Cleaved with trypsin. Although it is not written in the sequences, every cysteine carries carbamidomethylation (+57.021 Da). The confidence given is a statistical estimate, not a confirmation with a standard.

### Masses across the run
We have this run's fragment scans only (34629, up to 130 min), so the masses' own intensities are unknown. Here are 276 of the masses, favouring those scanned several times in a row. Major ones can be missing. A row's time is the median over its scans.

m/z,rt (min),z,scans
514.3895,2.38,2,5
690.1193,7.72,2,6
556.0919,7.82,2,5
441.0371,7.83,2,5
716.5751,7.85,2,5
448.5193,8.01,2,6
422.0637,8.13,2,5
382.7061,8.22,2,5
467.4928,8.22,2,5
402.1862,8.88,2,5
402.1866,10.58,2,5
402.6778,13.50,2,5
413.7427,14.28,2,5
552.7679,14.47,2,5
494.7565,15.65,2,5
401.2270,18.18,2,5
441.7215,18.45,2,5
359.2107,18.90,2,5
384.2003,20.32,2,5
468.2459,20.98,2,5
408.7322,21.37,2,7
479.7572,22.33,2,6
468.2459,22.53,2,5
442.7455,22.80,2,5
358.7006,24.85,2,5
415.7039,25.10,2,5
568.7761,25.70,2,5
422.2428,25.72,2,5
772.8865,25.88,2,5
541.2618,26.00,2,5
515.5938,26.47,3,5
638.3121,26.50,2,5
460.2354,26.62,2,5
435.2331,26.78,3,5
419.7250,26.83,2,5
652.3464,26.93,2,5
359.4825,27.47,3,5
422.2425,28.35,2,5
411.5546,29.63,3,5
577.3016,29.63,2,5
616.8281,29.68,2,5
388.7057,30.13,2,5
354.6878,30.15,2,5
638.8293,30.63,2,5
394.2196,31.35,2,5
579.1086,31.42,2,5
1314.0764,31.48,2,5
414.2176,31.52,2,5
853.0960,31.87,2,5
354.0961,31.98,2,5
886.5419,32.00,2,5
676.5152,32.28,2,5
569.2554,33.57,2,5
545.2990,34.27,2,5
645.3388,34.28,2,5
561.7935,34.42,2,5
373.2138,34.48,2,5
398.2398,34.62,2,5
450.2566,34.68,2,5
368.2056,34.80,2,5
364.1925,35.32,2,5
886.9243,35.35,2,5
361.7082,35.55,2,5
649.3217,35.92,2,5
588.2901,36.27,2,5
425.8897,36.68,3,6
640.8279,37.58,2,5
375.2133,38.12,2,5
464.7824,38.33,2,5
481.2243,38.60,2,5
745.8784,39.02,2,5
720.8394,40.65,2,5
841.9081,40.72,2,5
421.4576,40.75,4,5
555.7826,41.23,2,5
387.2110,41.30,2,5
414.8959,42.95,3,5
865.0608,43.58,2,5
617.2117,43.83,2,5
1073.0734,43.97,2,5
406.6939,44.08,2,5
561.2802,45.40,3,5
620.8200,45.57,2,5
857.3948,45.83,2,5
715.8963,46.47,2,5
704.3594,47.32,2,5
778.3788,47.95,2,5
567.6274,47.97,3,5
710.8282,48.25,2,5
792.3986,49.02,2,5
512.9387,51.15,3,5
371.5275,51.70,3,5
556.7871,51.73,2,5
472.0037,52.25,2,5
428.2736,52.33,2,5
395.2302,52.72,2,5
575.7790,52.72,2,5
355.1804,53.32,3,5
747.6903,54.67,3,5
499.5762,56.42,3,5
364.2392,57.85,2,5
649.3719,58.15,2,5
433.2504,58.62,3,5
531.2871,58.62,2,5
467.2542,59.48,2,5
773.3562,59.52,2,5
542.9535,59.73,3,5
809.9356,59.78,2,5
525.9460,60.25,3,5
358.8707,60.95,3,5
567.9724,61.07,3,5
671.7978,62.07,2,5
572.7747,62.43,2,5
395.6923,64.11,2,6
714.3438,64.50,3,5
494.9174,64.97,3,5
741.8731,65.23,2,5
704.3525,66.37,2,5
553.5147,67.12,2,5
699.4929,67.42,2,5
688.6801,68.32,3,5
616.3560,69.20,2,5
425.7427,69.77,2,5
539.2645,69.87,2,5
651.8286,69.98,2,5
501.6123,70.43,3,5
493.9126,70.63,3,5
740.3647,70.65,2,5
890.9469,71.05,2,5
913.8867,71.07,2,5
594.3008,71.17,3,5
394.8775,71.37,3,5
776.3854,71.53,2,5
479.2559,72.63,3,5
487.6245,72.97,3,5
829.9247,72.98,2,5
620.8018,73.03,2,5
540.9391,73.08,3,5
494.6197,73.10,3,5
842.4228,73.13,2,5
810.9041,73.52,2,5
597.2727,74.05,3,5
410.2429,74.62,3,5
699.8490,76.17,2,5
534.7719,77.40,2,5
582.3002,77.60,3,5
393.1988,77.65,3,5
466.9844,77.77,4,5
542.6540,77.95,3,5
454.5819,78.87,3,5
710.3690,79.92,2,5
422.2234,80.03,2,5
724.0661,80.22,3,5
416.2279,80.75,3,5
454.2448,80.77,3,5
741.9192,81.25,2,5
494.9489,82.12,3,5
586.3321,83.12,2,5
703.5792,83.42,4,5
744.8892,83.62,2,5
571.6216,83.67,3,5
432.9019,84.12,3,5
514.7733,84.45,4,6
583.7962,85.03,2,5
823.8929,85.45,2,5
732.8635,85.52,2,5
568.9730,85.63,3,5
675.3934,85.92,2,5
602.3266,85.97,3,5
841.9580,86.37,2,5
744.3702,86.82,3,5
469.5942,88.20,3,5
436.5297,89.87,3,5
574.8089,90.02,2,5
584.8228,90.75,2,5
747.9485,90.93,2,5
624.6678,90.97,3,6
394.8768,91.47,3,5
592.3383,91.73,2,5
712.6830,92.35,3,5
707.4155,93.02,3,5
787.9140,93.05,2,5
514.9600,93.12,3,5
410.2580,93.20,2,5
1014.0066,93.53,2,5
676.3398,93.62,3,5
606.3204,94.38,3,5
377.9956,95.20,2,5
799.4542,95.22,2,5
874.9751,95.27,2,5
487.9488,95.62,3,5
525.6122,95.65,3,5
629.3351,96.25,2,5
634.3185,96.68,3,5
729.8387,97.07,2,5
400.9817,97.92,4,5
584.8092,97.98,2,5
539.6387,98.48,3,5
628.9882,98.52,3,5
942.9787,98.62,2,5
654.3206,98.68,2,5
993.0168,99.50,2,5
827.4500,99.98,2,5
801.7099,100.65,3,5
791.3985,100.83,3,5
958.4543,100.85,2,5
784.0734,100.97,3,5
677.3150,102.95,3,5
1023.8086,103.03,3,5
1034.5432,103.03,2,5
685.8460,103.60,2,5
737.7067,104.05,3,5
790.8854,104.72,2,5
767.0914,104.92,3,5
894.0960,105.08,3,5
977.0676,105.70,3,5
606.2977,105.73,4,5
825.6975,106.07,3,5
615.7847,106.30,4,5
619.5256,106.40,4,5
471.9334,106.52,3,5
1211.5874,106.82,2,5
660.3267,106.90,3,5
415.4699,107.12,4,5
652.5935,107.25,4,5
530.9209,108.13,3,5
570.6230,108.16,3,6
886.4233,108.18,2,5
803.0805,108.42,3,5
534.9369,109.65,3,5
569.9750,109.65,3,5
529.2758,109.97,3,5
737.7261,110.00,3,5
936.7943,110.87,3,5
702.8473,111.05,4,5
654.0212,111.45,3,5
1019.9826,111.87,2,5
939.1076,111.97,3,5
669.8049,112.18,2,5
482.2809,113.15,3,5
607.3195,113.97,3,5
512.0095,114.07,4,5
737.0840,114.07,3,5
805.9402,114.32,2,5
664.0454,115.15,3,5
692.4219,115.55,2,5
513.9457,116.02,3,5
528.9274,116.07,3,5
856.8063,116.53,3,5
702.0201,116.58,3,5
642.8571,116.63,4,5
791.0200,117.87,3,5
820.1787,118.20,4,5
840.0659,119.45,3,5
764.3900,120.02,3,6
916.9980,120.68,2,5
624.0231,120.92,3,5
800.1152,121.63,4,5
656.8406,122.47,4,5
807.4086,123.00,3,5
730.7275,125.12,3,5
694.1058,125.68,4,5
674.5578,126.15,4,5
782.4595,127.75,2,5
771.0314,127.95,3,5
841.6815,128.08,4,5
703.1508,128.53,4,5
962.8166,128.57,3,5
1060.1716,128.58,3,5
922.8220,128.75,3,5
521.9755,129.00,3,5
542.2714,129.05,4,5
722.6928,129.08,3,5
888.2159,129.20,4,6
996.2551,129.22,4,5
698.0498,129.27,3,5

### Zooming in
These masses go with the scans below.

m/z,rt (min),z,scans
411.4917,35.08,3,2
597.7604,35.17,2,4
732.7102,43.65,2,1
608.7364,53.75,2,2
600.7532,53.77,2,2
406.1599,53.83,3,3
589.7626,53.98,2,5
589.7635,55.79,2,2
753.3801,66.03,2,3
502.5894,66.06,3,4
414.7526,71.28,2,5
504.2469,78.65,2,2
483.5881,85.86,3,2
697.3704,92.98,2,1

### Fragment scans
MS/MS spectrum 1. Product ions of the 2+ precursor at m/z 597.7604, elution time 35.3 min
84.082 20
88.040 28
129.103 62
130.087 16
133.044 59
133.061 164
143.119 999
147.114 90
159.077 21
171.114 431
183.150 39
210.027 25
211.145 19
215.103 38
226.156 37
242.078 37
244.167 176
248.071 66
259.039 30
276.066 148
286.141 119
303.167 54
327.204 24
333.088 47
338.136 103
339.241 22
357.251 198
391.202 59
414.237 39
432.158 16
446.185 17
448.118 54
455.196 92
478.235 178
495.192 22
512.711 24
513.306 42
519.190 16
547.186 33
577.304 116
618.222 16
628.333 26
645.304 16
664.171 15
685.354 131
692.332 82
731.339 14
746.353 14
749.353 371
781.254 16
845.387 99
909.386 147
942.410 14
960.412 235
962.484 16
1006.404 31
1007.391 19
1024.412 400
Peptide call: AVDCGDVSM[+15.9949]PK
Est. probability: 99%
Ion assignments: immonium K-NH3 (84.082), immonium D (88.040), y1-H2O (129.103), y1-NH3 (130.087), immonium C(cam) (133.044), a2 (143.119), y1 (147.114), b2 (171.114), internal VD (215.103), y2-H2O (226.156), y2 (244.167), internal DC-CO (248.071), internal DC (276.066), b3 (286.141), y3-CH4SO (327.204), internal DCG (333.088), y3 (391.202), y4-CH4SO (414.237), internal VDCG (432.158), internal DCGD (448.118), y8^2+ (455.196), y4 (478.235), y9^2+ (512.711), y5-CH4SO (513.306), y5 (577.304), b6 (618.222), y6-CH4SO (628.333), y7-CH4SO (685.354), y6 (692.332), y7-H2O (731.339), y7 (749.353), y8-CH4SO (845.387), y8 (909.386), y9-CH4SO (960.412), y9-H2O (1006.404), y9-NH3 (1007.391), y9 (1024.412)

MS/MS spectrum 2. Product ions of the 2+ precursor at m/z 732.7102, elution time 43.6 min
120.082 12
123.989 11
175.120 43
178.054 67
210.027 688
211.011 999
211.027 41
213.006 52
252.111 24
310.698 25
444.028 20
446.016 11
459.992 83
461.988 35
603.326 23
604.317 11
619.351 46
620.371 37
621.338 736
Peptide call: unassigned

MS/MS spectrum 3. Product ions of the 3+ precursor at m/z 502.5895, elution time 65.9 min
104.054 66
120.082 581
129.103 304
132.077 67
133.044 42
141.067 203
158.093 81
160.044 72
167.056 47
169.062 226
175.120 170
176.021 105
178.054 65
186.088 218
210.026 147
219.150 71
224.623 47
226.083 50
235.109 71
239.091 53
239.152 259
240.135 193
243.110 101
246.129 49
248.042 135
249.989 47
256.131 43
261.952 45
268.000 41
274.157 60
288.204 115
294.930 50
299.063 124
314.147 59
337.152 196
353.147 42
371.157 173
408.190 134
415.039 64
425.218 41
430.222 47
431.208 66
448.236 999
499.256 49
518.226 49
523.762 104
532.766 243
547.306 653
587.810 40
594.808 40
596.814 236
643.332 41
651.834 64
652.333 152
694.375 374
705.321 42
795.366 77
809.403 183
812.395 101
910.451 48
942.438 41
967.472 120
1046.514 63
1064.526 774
Peptide call: ANQKPGTDFVCIR
Est. probability: 99%
Ion assignments: immonium F (120.082), immonium C(cam) (133.044), a2 (158.093), b2-NH3 (169.062), y1 (175.120), b2 (186.088), y3^2+ (224.623), internal NQ (243.110), internal PGT (256.131), y4^2+ (274.157), y2 (288.204), b3 (314.147), internal PGTD (371.157), b4-NH3 (425.218), y3-H2O (430.222), y3-NH3 (431.208), y3 (448.236), internal PGTDF (518.226), y9-H2O^2+ (523.762), y9^2+ (532.766), y4 (547.306), y10-H2O^2+ (587.810), y10^2+ (596.814), y11-H2O^2+ (651.834), y11-NH3^2+ (652.333), y5 (694.375), b8-NH3 (795.366), y6 (809.403), b8 (812.395), y7 (910.451), b9-NH3 (942.438), y8 (967.472), y9-H2O (1046.514), y9 (1064.526)

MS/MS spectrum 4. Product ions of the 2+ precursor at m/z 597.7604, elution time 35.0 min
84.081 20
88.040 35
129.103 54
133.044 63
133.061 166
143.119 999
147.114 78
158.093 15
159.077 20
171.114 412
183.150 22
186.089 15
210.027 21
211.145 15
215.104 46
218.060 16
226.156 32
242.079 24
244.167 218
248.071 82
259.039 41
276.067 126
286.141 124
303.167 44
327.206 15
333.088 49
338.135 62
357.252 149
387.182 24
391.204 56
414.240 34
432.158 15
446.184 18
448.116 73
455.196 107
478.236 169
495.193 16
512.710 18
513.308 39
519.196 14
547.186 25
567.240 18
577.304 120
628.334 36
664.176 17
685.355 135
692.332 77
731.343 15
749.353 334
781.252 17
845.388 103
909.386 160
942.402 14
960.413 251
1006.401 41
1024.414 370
Same precursor as scan 1 and at about the same time. Recurring here: that scan's y4, y5, y6, y7, y8, y8^2+, y9 and y9^2+.
Peptide call: AVDCGDVSM[+15.9949]PK
Est. probability: 99%
Ion assignments: immonium K-NH3 (84.081), immonium D (88.040), y1-H2O (129.103), immonium C(cam) (133.044), a2 (143.119), y1 (147.114), b2 (171.114), internal VD (215.104), internal CG (218.060), y2-H2O (226.156), y2 (244.167), internal DC-CO (248.071), internal DC (276.067), b3 (286.141), y3-CH4SO (327.206), internal DCG (333.088), y3 (391.204), y4-CH4SO (414.240), internal VDCG (432.158), internal DCGD (448.116), y8^2+ (455.196), y4 (478.236), y9^2+ (512.710), y5-CH4SO (513.308), y5 (577.304), y6-CH4SO (628.334), y7-CH4SO (685.355), y6 (692.332), y7-H2O (731.343), y7 (749.353), y8-CH4SO (845.388), y8 (909.386), y9-CH4SO (960.413), y9-H2O (1006.401), y9 (1024.414)

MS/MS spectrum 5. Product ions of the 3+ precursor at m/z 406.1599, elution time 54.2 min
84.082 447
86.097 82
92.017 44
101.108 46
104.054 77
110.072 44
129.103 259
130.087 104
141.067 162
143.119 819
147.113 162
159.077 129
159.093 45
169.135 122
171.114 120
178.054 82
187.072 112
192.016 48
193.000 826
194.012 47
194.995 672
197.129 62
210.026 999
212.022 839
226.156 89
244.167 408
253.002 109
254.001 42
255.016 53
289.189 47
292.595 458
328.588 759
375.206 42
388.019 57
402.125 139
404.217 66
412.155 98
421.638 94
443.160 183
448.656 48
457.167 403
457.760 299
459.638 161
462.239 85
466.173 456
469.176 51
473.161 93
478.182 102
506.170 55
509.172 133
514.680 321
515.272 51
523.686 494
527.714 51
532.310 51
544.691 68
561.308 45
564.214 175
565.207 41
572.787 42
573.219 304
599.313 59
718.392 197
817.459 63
Relative to scan 1, the neutral mass is about 21.95 Da heavier. Shared peaks include that scan's b2, y1 and y2. Moved by the same mass, divided by the ion's charge: that scan's y8^2+ to 466.173, y9^2+ to 523.686.
Peptide call: AVDCGDVSMPK with a calcium ion in place of two protons (+37.947 Da); the site is not settled
Est. probability: 90%
Ion assignments: immonium K-NH3 (84.082), immonium K (101.108), immonium M (104.054), y1-H2O (129.103), y1-NH3 (130.087), a2 (143.119), y1 (147.113), b2 (171.114), y2-H2O (226.156), y2 (244.167), y3 (375.206), y8-H2O^2+ (457.167), y4 (462.239), y8^2+ (466.173), y9-H2O^2+ (514.680), y9^2+ (523.686), y5 (561.308), y10-H2O^2+ (564.214), y10^2+ (573.219)

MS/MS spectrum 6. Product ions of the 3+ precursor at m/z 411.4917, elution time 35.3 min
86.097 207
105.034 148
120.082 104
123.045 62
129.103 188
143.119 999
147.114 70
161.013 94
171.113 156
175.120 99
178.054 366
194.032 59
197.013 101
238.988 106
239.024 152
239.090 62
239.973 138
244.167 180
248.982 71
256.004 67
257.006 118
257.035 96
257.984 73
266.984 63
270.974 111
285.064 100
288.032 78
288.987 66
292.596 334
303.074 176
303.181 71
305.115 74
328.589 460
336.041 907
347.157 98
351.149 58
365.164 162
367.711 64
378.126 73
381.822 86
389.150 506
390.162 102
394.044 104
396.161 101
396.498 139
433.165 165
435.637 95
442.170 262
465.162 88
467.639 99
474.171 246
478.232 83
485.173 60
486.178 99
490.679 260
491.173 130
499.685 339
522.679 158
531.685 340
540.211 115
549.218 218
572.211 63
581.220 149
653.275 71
Compared with scan 5, the neutral mass is about 16.00 Da heavier. Recurring here: scan 5's b2, y1 and y2. Moved by the same mass, divided by the ion's charge: scan 5's y4 to 478.232, y8^2+ to 474.171, y9^2+ to 531.685, y10^2+ to 581.220.
Peptide call: AVDCGDVSM[+15.9949]PK plus a calcium ion in place of two protons (+37.947 Da), site not determined
Est. probability: 90%
Ion assignments: y1-H2O (129.103), a2 (143.119), y1 (147.114), b2 (171.113), y2 (244.167), precursor-CH4SO^3+ (390.162), y8-CH4SO^2+ (442.170), y8-H2O^2+ (465.162), y8^2+ (474.171), y4 (478.232), y9-CH4SO^2+ (499.685), y9-H2O^2+ (522.679), y9^2+ (531.685), y10-CH4SO^2+ (549.218), y10-H2O^2+ (572.211), y10^2+ (581.220)

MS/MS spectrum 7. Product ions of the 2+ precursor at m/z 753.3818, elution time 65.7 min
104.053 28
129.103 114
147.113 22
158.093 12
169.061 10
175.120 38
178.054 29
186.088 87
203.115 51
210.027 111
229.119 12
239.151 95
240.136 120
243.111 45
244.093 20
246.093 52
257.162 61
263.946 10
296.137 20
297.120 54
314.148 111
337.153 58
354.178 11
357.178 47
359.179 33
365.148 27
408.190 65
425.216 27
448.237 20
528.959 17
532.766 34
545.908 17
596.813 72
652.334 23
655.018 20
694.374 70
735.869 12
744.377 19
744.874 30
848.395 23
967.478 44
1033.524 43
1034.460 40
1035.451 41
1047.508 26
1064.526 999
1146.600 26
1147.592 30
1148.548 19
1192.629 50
The same neutral mass as scan 3, at another charge and at about the same time. The peaks in common include that scan's b3, y1, y3, y5, y8, y9, y9^2+ and y10^2+.
Peptide call: ANQKPGTDFVCIR
Est. probability: 99%
Ion assignments: a2 (158.093), b2-NH3 (169.061), y1 (175.120), b2 (186.088), internal NQ (243.111), internal QK (257.162), b3-H2O (296.137), b3-NH3 (297.120), b3 (314.148), b4-NH3 (425.216), y3 (448.237), y9^2+ (532.766), y10^2+ (596.813), y11-NH3^2+ (652.334), y5 (694.374), precursor-H2O^2+ (744.377), precursor-NH3^2+ (744.874), y8 (967.478), y9-NH3 (1047.508), y9 (1064.526), y10 (1192.629)
Probable second peptide in the scan: GGMILTNDEDLAKK, 2+, precursor 752.89. Ions: y1 (147.113), b3 (246.093), b4 (359.179), y9 (1033.524), y10 (1146.600)

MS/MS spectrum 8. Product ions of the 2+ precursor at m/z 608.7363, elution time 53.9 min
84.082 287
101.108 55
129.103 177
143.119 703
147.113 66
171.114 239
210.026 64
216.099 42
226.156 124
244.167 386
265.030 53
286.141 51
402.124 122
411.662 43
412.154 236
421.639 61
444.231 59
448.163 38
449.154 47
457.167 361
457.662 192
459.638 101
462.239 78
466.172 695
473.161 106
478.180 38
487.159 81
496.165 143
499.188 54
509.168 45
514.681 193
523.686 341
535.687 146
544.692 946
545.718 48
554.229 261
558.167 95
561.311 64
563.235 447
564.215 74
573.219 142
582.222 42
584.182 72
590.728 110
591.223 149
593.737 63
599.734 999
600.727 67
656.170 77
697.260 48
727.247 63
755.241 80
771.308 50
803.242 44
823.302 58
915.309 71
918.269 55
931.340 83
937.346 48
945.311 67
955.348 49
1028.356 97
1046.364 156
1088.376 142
Same neutral mass as scan 5, at another charge and at about the same time. Shared peaks include scan 5's b2, y1, y2, y4, y5, y8^2+, y9^2+ and y10^2+.
Peptide call: AVDCGDVSMPK with a calcium ion in place of two protons (+37.947 Da); the site is not settled
Est. probability: 90%
Ion assignments: immonium K-NH3 (84.082), immonium K (101.108), y1-H2O (129.103), a2 (143.119), y1 (147.113), b2 (171.114), y2-H2O (226.156), y2 (244.167), b3 (286.141), y4-H2O (444.231), y8-H2O^2+ (457.167), y8-NH3^2+ (457.662), y4 (462.239), y8^2+ (466.172), y9-H2O^2+ (514.681), y9^2+ (523.686), y5 (561.311), y10-H2O^2+ (564.215), y10^2+ (573.219), precursor-H2O^2+ (599.734), b6 (656.170), y6-NH3 (697.260), a7 (727.247), b7 (755.241), y7 (771.308), y8 (931.340), y9-H2O (1028.356), y9 (1046.364)

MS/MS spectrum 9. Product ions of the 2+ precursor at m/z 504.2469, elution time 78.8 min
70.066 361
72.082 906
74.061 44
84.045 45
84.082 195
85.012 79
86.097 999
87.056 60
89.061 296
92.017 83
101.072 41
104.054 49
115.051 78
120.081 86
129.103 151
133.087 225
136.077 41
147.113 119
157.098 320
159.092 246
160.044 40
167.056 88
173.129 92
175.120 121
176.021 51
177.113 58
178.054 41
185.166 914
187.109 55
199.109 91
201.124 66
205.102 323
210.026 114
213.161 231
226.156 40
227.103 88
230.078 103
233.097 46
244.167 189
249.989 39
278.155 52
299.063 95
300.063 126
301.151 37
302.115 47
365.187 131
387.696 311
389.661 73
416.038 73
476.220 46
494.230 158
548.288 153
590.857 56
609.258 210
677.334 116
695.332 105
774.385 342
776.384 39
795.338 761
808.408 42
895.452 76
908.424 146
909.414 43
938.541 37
Peptide call: VLWDESMK
Est. probability: 99%
Ion assignments: immonium V (72.082), immonium E-H2O (84.045), immonium K-NH3 (84.082), immonium L/I (86.097), immonium M (104.054), y1-H2O (129.103), y1 (147.113), immonium W (159.092), a2 (185.166), b2 (213.161), y2 (278.155), internal WD (302.115), y3 (365.187), y6-NH3^2+ (389.661), y4-H2O (476.220), y4 (494.230), y5 (609.258), y6 (795.338), y7 (908.424)

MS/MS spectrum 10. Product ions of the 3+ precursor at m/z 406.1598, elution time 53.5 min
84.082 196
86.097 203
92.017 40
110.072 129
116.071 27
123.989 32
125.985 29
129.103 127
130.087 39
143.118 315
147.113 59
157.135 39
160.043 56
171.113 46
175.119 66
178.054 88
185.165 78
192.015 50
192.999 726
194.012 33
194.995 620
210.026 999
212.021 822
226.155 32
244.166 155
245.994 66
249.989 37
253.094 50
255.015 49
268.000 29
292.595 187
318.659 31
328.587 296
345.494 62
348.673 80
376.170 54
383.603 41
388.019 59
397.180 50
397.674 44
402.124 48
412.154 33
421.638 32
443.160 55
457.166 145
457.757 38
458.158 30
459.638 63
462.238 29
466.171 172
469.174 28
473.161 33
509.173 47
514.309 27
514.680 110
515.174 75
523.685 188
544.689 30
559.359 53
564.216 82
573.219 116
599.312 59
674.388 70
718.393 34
The same precursor as scan 5. The peaks in common include scan 5's b2, y1, y2, y4, y8^2+, y9^2+ and y10^2+.
Peptide call: AVDCGDVSMPK with a calcium ion in place of two protons (+37.947 Da); the site is not settled
Est. probability: 90%
Ion assignments: immonium K-NH3 (84.082), y1-H2O (129.103), y1-NH3 (130.087), a2 (143.118), y1 (147.113), b2 (171.113), y2-H2O (226.155), y2 (244.166), y8-H2O^2+ (457.166), y4 (462.238), y8^2+ (466.171), y9-H2O^2+ (514.680), y9-NH3^2+ (515.174), y9^2+ (523.685), y10-H2O^2+ (564.216), y10^2+ (573.219)

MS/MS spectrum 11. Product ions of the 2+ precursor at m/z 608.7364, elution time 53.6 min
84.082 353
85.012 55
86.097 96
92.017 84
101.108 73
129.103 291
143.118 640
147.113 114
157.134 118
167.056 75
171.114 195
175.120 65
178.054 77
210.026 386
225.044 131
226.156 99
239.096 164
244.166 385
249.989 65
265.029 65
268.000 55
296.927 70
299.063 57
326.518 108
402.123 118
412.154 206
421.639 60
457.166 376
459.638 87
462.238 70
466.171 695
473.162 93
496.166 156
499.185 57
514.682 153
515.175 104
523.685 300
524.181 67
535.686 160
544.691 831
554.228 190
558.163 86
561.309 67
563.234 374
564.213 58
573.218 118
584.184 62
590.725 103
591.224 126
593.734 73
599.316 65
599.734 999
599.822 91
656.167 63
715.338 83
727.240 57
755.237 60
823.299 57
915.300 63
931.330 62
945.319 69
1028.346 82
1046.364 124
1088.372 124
The same precursor as scan 8 and at about the same time. Shared peaks include scan 8's y2, y4, y5, y8, y8^2+, y9, y9^2+ and y10^2+.
Peptide call: AVDCGDVSMPK with a calcium ion in place of two protons (+37.947 Da) (unlocalised)
Est. probability: 90%
Ion assignments: immonium K-NH3 (84.082), immonium K (101.108), y1-H2O (129.103), a2 (143.118), y1 (147.113), b2 (171.114), y2-H2O (226.156), y2 (244.166), y8-H2O^2+ (457.166), y4 (462.238), y8^2+ (466.171), y9-H2O^2+ (514.682), y9-NH3^2+ (515.175), y9^2+ (523.685), y5 (561.309), y10-H2O^2+ (564.213), y10^2+ (573.218), precursor-H2O^2+ (599.734), b6 (656.167), a7 (727.240), b7 (755.237), y8 (931.330), y9-H2O (1028.346), y9 (1046.364)

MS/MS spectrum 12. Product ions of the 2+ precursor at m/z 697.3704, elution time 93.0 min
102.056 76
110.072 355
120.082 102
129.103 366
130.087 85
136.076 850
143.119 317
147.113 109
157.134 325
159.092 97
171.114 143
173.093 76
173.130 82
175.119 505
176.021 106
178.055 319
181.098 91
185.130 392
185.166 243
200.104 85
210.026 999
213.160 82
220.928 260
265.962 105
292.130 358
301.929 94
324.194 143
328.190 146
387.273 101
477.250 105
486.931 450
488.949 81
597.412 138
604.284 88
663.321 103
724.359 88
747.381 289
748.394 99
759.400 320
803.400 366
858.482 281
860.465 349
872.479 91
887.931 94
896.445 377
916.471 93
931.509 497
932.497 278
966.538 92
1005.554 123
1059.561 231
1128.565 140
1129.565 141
Peptide call: AVYQAINMDLVR isolated at M+1
Est. probability: 99%
Ion assignments: immonium Y (136.076), a2 (143.119), b2 (171.114), y1 (175.119), internal DLV (328.190), y3 (387.273), y6 (747.381), y7 (860.465), y8 (931.509), y9 (1059.561)

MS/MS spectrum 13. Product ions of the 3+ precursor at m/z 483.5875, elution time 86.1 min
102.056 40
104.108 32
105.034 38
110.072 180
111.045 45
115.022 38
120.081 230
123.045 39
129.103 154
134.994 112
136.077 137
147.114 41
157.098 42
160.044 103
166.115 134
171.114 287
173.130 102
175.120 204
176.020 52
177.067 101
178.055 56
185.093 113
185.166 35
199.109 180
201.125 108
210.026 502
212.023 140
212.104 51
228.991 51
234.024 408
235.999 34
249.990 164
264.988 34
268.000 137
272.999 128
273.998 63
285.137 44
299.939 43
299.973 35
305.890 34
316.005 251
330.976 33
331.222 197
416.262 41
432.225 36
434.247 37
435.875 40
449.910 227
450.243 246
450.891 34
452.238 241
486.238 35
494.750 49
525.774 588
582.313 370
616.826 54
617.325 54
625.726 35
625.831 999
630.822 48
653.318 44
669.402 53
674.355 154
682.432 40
Peptide call: TPSLFGIETGDRR
Est. probability: 99%
Ion assignments: immonium E (102.056), immonium F (120.081), internal PS-CO (157.098), y2^2+ (166.115), a2 (171.114), internal SL-CO (173.130), y1 (175.120), internal PS (185.093), b2 (199.109), internal SL (201.125), y2 (331.222), y12^3+ (449.910), y12^3+ M+1 (450.243), y8^2+ (452.238), y9^2+ (525.774), y10^2+ (582.313), y11-H2O^2+ (616.826), y11-H2O^2+ M+1 (617.325), y11^2+ (625.831), y12^2+ (674.355)

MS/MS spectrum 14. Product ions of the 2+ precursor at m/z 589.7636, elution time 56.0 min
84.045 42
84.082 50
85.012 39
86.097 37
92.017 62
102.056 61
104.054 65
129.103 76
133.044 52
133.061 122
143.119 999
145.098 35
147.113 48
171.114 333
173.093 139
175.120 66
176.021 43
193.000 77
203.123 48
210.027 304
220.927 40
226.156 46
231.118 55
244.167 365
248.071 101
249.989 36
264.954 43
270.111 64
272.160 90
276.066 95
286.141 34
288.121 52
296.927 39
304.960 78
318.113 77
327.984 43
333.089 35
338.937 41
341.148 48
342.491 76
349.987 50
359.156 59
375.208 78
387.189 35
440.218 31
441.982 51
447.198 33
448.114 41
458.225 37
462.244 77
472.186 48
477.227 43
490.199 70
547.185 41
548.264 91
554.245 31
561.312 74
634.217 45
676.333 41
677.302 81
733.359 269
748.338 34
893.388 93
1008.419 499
Against scan 1, this peptide measures about 15.99 Da lighter. The peaks in common include that scan's b2, b3, y1 and y2. Shifted by that mass: that scan's y3 to 375.208, y4 to 462.244, y5 to 561.312, y6 to 676.333, y7 to 733.359.
Peptide call: AVDCGDVSMPK
Est. probability: 99%
Ion assignments: immonium K-NH3 (84.082), immonium M (104.054), y1-H2O (129.103), immonium C(cam) (133.044), a2 (143.119), y1 (147.113), b2 (171.114), y2-H2O (226.156), y2 (244.167), internal DC-CO (248.071), internal DC (276.066), b3 (286.141), internal DCG (333.089), internal GDVS (359.156), y3 (375.208), y8^2+ (447.198), internal DCGD (448.114), y4 (462.244), y10^2+ (554.245), y5 (561.312), y6 (676.333), y7 (733.359), y8 (893.388), y9 (1008.419)

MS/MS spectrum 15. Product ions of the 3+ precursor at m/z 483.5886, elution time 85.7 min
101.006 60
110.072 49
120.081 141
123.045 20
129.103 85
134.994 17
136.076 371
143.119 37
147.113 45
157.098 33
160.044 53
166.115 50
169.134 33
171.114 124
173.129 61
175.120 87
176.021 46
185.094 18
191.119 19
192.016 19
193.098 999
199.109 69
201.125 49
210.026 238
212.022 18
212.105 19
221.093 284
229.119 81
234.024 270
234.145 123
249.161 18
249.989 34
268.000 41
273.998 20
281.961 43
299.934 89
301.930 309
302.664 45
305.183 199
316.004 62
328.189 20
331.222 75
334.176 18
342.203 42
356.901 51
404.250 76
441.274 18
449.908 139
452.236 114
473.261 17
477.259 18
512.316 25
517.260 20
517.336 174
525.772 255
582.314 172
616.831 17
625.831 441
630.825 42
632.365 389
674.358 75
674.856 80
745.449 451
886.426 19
Same precursor as scan 13 and at about the same time. Recurring here: scan 13's y2, y2^2+, y8^2+, y9^2+, y10^2+, y11^2+, y12^2+ and y12^3+.
Peptide call: TPSLFGIETGDRR
Est. probability: 99%
Ion assignments: immonium F (120.081), y2^2+ (166.115), a2 (171.114), y1 (175.120), b2 (199.109), y5^2+ (302.664), y2 (331.222), y12^3+ (449.908), y8^2+ (452.236), y9-NH3^2+ (517.260), y9^2+ (525.772), y10^2+ (582.314), y11-H2O^2+ (616.831), y11^2+ (625.831), y12^2+ (674.358), y12^2+ M+1 (674.856)
Probable second peptide in the scan: GYLDLVASK, 2+, precursor 483.27. Ions: y1 (147.113), b2 (221.093), y2 (234.145), y3 (305.183), b3 (334.176), y4 (404.250), y5 (517.336), y6 (632.365), y7 (745.449)

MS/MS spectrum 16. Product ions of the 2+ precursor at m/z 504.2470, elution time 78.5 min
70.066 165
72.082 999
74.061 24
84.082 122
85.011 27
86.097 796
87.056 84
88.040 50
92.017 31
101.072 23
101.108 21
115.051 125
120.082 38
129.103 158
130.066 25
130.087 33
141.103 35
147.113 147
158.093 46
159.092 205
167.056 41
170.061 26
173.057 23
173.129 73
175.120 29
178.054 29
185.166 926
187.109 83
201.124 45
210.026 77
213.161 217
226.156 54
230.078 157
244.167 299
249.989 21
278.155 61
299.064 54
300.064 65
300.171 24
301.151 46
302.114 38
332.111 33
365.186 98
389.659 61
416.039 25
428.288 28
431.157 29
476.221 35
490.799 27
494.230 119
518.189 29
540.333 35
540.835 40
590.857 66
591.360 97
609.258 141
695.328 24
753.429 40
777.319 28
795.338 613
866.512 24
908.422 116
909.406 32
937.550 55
The same precursor as scan 9 and at about the same time. The peaks in common include scan 9's b2, y1, y2, y3, y4, y5, y6 and y7.
Peptide call: VLWDESMK
Est. probability: 99%
Ion assignments: immonium V (72.082), immonium K-NH3 (84.082), immonium L/I (86.097), immonium D (88.040), immonium K (101.108), y1-H2O (129.103), y1-NH3 (130.087), y1 (147.113), immonium W (159.092), a2 (185.166), b2 (213.161), y2 (278.155), internal LW (300.171), internal WD (302.114), internal DES (332.111), y3 (365.186), y6-NH3^2+ (389.659), internal WDE (431.157), y4-H2O (476.221), y4 (494.230), internal WDES (518.189), y5 (609.258), y6 (795.338), y7 (908.422)

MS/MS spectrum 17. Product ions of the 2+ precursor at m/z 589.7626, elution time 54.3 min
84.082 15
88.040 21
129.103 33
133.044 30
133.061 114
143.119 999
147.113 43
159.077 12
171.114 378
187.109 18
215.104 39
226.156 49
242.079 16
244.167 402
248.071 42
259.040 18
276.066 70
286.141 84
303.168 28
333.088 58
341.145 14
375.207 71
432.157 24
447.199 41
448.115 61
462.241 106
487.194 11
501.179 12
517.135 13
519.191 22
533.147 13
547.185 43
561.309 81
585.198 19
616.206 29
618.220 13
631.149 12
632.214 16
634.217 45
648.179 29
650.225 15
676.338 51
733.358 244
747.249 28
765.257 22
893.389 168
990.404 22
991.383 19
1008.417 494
Same precursor as scan 14, but 2 min earlier. Recurring here: scan 14's y3, y4, y5, y6, y7, y8, y8^2+ and y9.
Peptide call: AVDCGDVSMPK
Est. probability: 99%
Ion assignments: immonium K-NH3 (84.082), immonium D (88.040), y1-H2O (129.103), immonium C(cam) (133.044), a2 (143.119), y1 (147.113), b2 (171.114), internal VS (187.109), internal VD (215.104), y2-H2O (226.156), y2 (244.167), internal DC-CO (248.071), internal DC (276.066), b3 (286.141), internal DCG (333.088), y3 (375.207), internal VDCG (432.157), y8^2+ (447.199), internal DCGD (448.115), y4 (462.241), y5 (561.309), b6 (618.220), y6 (676.338), y7 (733.358), y8 (893.389), y9-H2O (990.404), y9-NH3 (991.383), y9 (1008.417)

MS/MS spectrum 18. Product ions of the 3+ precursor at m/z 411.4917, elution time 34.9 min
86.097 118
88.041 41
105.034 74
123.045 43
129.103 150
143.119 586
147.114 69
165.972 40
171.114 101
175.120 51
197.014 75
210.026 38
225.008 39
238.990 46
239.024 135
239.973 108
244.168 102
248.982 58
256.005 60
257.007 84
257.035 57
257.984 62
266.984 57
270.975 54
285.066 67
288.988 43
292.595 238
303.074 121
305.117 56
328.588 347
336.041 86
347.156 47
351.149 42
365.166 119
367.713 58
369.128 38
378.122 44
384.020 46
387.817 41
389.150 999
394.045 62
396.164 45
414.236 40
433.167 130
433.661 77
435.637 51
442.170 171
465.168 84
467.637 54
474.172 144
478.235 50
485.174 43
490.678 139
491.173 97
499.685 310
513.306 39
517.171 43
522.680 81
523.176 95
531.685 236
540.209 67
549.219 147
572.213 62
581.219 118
Same precursor as scan 6 and at about the same time. Recurring here: scan 6's b2, y1, y2, y4, y8^2+, y9^2+ and y10^2+.
Peptide call: AVDCGDVSM[+15.9949]PK and a calcium ion in place of two protons (+37.947 Da), position not fixed by the fragments
Est. probability: 90%
Ion assignments: immonium D (88.041), y1-H2O (129.103), a2 (143.119), y1 (147.114), b2 (171.114), y2 (244.168), y10^3+ (387.817), y4-CH4SO (414.236), y8-CH4SO^2+ (442.170), y8-H2O^2+ (465.168), y8^2+ (474.172), y4 (478.235), y9-CH4SO^2+ (499.685), y5-CH4SO (513.306), y9-H2O^2+ (522.680), y9-NH3^2+ (523.176), y9^2+ (531.685), y10-CH4SO^2+ (549.219), y10-H2O^2+ (572.213), y10^2+ (581.219)

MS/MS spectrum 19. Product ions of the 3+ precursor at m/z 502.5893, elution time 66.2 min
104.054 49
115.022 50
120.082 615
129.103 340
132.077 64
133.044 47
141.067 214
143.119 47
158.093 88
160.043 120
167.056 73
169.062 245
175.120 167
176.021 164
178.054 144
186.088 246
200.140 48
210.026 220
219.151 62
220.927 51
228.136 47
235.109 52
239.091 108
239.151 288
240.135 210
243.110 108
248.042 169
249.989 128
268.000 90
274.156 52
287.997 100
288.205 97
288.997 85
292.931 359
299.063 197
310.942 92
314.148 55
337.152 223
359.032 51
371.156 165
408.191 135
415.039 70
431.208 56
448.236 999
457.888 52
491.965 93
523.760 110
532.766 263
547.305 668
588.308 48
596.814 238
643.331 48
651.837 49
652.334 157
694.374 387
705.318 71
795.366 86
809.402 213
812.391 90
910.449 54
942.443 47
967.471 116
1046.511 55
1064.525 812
The same precursor as scan 3 and at about the same time. The peaks in common include scan 3's y4^2+, y5, y6, y7, y8, y9, y9^2+ and y10^2+.
Peptide call: ANQKPGTDFVCIR
Est. probability: 99%
Ion assignments: immonium F (120.082), immonium C(cam) (133.044), a2 (158.093), b2-NH3 (169.062), y1 (175.120), b2 (186.088), internal NQ (243.110), y4^2+ (274.156), y2 (288.205), b3 (314.148), internal PGTD (371.156), y3-NH3 (431.208), y3 (448.236), y9-H2O^2+ (523.760), y9^2+ (532.766), y4 (547.305), y10^2+ (596.814), y11-H2O^2+ (651.837), y11-NH3^2+ (652.334), y5 (694.374), b8-NH3 (795.366), y6 (809.402), b8 (812.391), y7 (910.449), b9-NH3 (942.443), y8 (967.471), y9-H2O (1046.511), y9 (1064.525)

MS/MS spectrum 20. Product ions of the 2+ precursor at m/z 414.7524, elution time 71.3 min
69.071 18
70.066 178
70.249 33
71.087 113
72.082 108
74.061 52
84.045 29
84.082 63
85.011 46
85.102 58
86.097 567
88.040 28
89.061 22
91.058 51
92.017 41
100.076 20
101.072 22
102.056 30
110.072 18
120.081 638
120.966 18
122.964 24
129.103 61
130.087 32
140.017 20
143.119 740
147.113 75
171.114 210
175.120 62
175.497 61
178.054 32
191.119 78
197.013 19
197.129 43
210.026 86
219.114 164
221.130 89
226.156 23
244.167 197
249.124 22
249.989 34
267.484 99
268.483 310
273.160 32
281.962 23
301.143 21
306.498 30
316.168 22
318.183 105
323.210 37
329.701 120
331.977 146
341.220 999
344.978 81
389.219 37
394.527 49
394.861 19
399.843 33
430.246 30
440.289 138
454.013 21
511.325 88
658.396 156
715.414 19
Peptide call: GLFAVPPK
Est. probability: 99%
Ion assignments: immonium P (70.066), immonium V (72.082), immonium K-NH3 (84.082), immonium L/I (86.097), immonium F (120.081), y1-H2O (129.103), y1-NH3 (130.087), a2 (143.119), y1 (147.113), b2 (171.114), internal FA-CO (191.119), internal VP (197.129), internal FA (219.114), y2-H2O (226.156), y2 (244.167), b3 (318.183), y3-H2O (323.210), y6^2+ (329.701), y3 (341.220), b4 (389.219), y4 (440.289), y5 (511.325), y6 (658.396)

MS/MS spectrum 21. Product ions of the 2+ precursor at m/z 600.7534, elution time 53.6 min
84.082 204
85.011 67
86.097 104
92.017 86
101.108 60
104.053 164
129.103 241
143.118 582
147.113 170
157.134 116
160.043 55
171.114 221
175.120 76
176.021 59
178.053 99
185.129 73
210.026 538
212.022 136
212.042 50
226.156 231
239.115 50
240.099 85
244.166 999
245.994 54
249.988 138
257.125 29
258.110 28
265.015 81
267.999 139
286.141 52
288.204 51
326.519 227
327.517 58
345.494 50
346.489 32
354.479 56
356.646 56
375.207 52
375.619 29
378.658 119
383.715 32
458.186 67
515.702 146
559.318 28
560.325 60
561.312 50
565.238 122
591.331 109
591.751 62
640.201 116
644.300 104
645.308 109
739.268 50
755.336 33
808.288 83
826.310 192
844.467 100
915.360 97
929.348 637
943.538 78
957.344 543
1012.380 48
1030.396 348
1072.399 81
Relative to scan 14, this peptide measures about 21.98 Da heavier. The peaks in common include that scan's b2, b3, y1, y2, y3 and y5. Shifted by that mass, divided by the ion's charge: scan 14's y7 to 755.336, y8 to 915.360, y8^2+ to 458.186, y9 to 1030.396, y10^2+ to 565.238.
Peptide call: AVDCGDVSMPK with a sodium ion in place of a proton (+21.982 Da) (unlocalised)
Est. probability: 90%
Ion assignments: immonium K-NH3 (84.082), immonium K (101.108), immonium M (104.053), y1-H2O (129.103), a2 (143.118), y1 (147.113), b2 (171.114), y2-H2O (226.156), y2 (244.166), b3 (286.141), y3 (375.207), y8^2+ (458.186), y9^2+ (515.702), y5 (561.312), y10^2+ (565.238), precursor-H2O^2+ (591.751), b6 (640.201), b7 (739.268), y7 (755.336), b8-H2O (808.288), b8 (826.310), y8 (915.360), a9 (929.348), b9 (957.344), y9-H2O (1012.380), y9 (1030.396)

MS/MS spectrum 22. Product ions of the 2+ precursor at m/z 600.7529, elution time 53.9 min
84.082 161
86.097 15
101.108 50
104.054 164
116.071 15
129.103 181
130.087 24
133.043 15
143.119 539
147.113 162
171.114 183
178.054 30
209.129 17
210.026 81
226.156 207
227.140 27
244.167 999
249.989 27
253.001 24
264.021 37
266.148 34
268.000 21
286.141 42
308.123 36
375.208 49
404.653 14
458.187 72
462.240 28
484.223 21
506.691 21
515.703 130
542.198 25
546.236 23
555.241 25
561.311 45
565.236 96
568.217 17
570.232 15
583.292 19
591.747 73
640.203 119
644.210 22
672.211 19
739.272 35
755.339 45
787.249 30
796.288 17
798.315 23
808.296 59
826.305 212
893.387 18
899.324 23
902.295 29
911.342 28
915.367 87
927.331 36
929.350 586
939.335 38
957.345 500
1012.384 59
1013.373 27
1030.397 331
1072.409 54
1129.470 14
The same precursor as scan 21 and at about the same time. The peaks in common include scan 21's y3, y5, y7, y8, y8^2+, y9, y9^2+ and y10^2+.
Peptide call: AVDCGDVSMPK, carrying a sodium ion in place of a proton (+21.982 Da) at an undetermined site
Est. probability: 90%
Ion assignments: immonium K-NH3 (84.082), immonium K (101.108), immonium M (104.054), y1-H2O (129.103), y1-NH3 (130.087), immonium C(cam) (133.043), a2 (143.119), y1 (147.113), b2 (171.114), y2-H2O (226.156), y2-NH3 (227.140), y2 (244.167), b3 (286.141), y3 (375.208), y8^2+ (458.187), y4 (462.240), y9^2+ (515.703), y5 (561.311), y10^2+ (565.236), precursor-H2O^2+ (591.747), b6 (640.203), b7 (739.272), y7 (755.339), a8 (798.315), b8-H2O (808.296), b8 (826.305), y8 (915.367), a9 (929.350), b9-H2O (939.335), b9 (957.345), y9-H2O (1012.384), y9-NH3 (1013.373), y9 (1030.397), y10 (1129.470)

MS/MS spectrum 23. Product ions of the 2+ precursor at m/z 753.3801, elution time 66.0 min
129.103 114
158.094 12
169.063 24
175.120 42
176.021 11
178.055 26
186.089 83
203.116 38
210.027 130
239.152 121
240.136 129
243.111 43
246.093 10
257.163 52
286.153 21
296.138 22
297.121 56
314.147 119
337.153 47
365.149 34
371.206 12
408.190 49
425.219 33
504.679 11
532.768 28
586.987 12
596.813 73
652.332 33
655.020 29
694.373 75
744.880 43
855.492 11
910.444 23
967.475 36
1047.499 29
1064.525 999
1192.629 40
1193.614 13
Same neutral mass as scan 19, at another charge and at about the same time. The peaks in common include that scan's b3, y1, y5, y7, y8, y9, y9^2+ and y10^2+.
Peptide call: ANQKPGTDFVCIR
Est. probability: 99%
Ion assignments: a2 (158.094), b2-NH3 (169.063), y1 (175.120), b2 (186.089), internal NQ (243.111), internal QK (257.163), a3 (286.153), b3-H2O (296.138), b3-NH3 (297.121), b3 (314.147), internal NQK (371.206), b4-NH3 (425.219), y9^2+ (532.768), y10^2+ (596.813), y11-NH3^2+ (652.332), y5 (694.373), precursor-NH3^2+ (744.880), y7 (910.444), y8 (967.475), y9-NH3 (1047.499), y9 (1064.525), y10 (1192.629)

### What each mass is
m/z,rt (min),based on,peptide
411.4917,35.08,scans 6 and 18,"AVDCGDVSM[+15.9949]PK and a calcium ion in place of two protons (+37.947 Da), position not fixed by the fragments"
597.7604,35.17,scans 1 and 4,AVDCGDVSM[+15.9949]PK
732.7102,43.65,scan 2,unknown
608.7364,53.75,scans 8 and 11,AVDCGDVSMPK with a calcium ion in place of two protons (+37.947 Da) (unlocalised)
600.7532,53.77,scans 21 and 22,AVDCGDVSMPK with a sodium ion in place of a proton (+21.982 Da) (unlocalised)
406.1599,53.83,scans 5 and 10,AVDCGDVSMPK with a calcium ion in place of two protons (+37.947 Da); the site is not settled
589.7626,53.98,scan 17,AVDCGDVSMPK
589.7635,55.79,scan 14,AVDCGDVSMPK
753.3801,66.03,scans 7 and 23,ANQKPGTDFVCIR
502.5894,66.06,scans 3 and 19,ANQKPGTDFVCIR
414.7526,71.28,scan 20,GLFAVPPK
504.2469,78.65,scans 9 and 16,VLWDESMK
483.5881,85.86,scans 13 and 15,TPSLFGIETGDRR
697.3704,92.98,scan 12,AVYQAINMDLVR isolated at M+1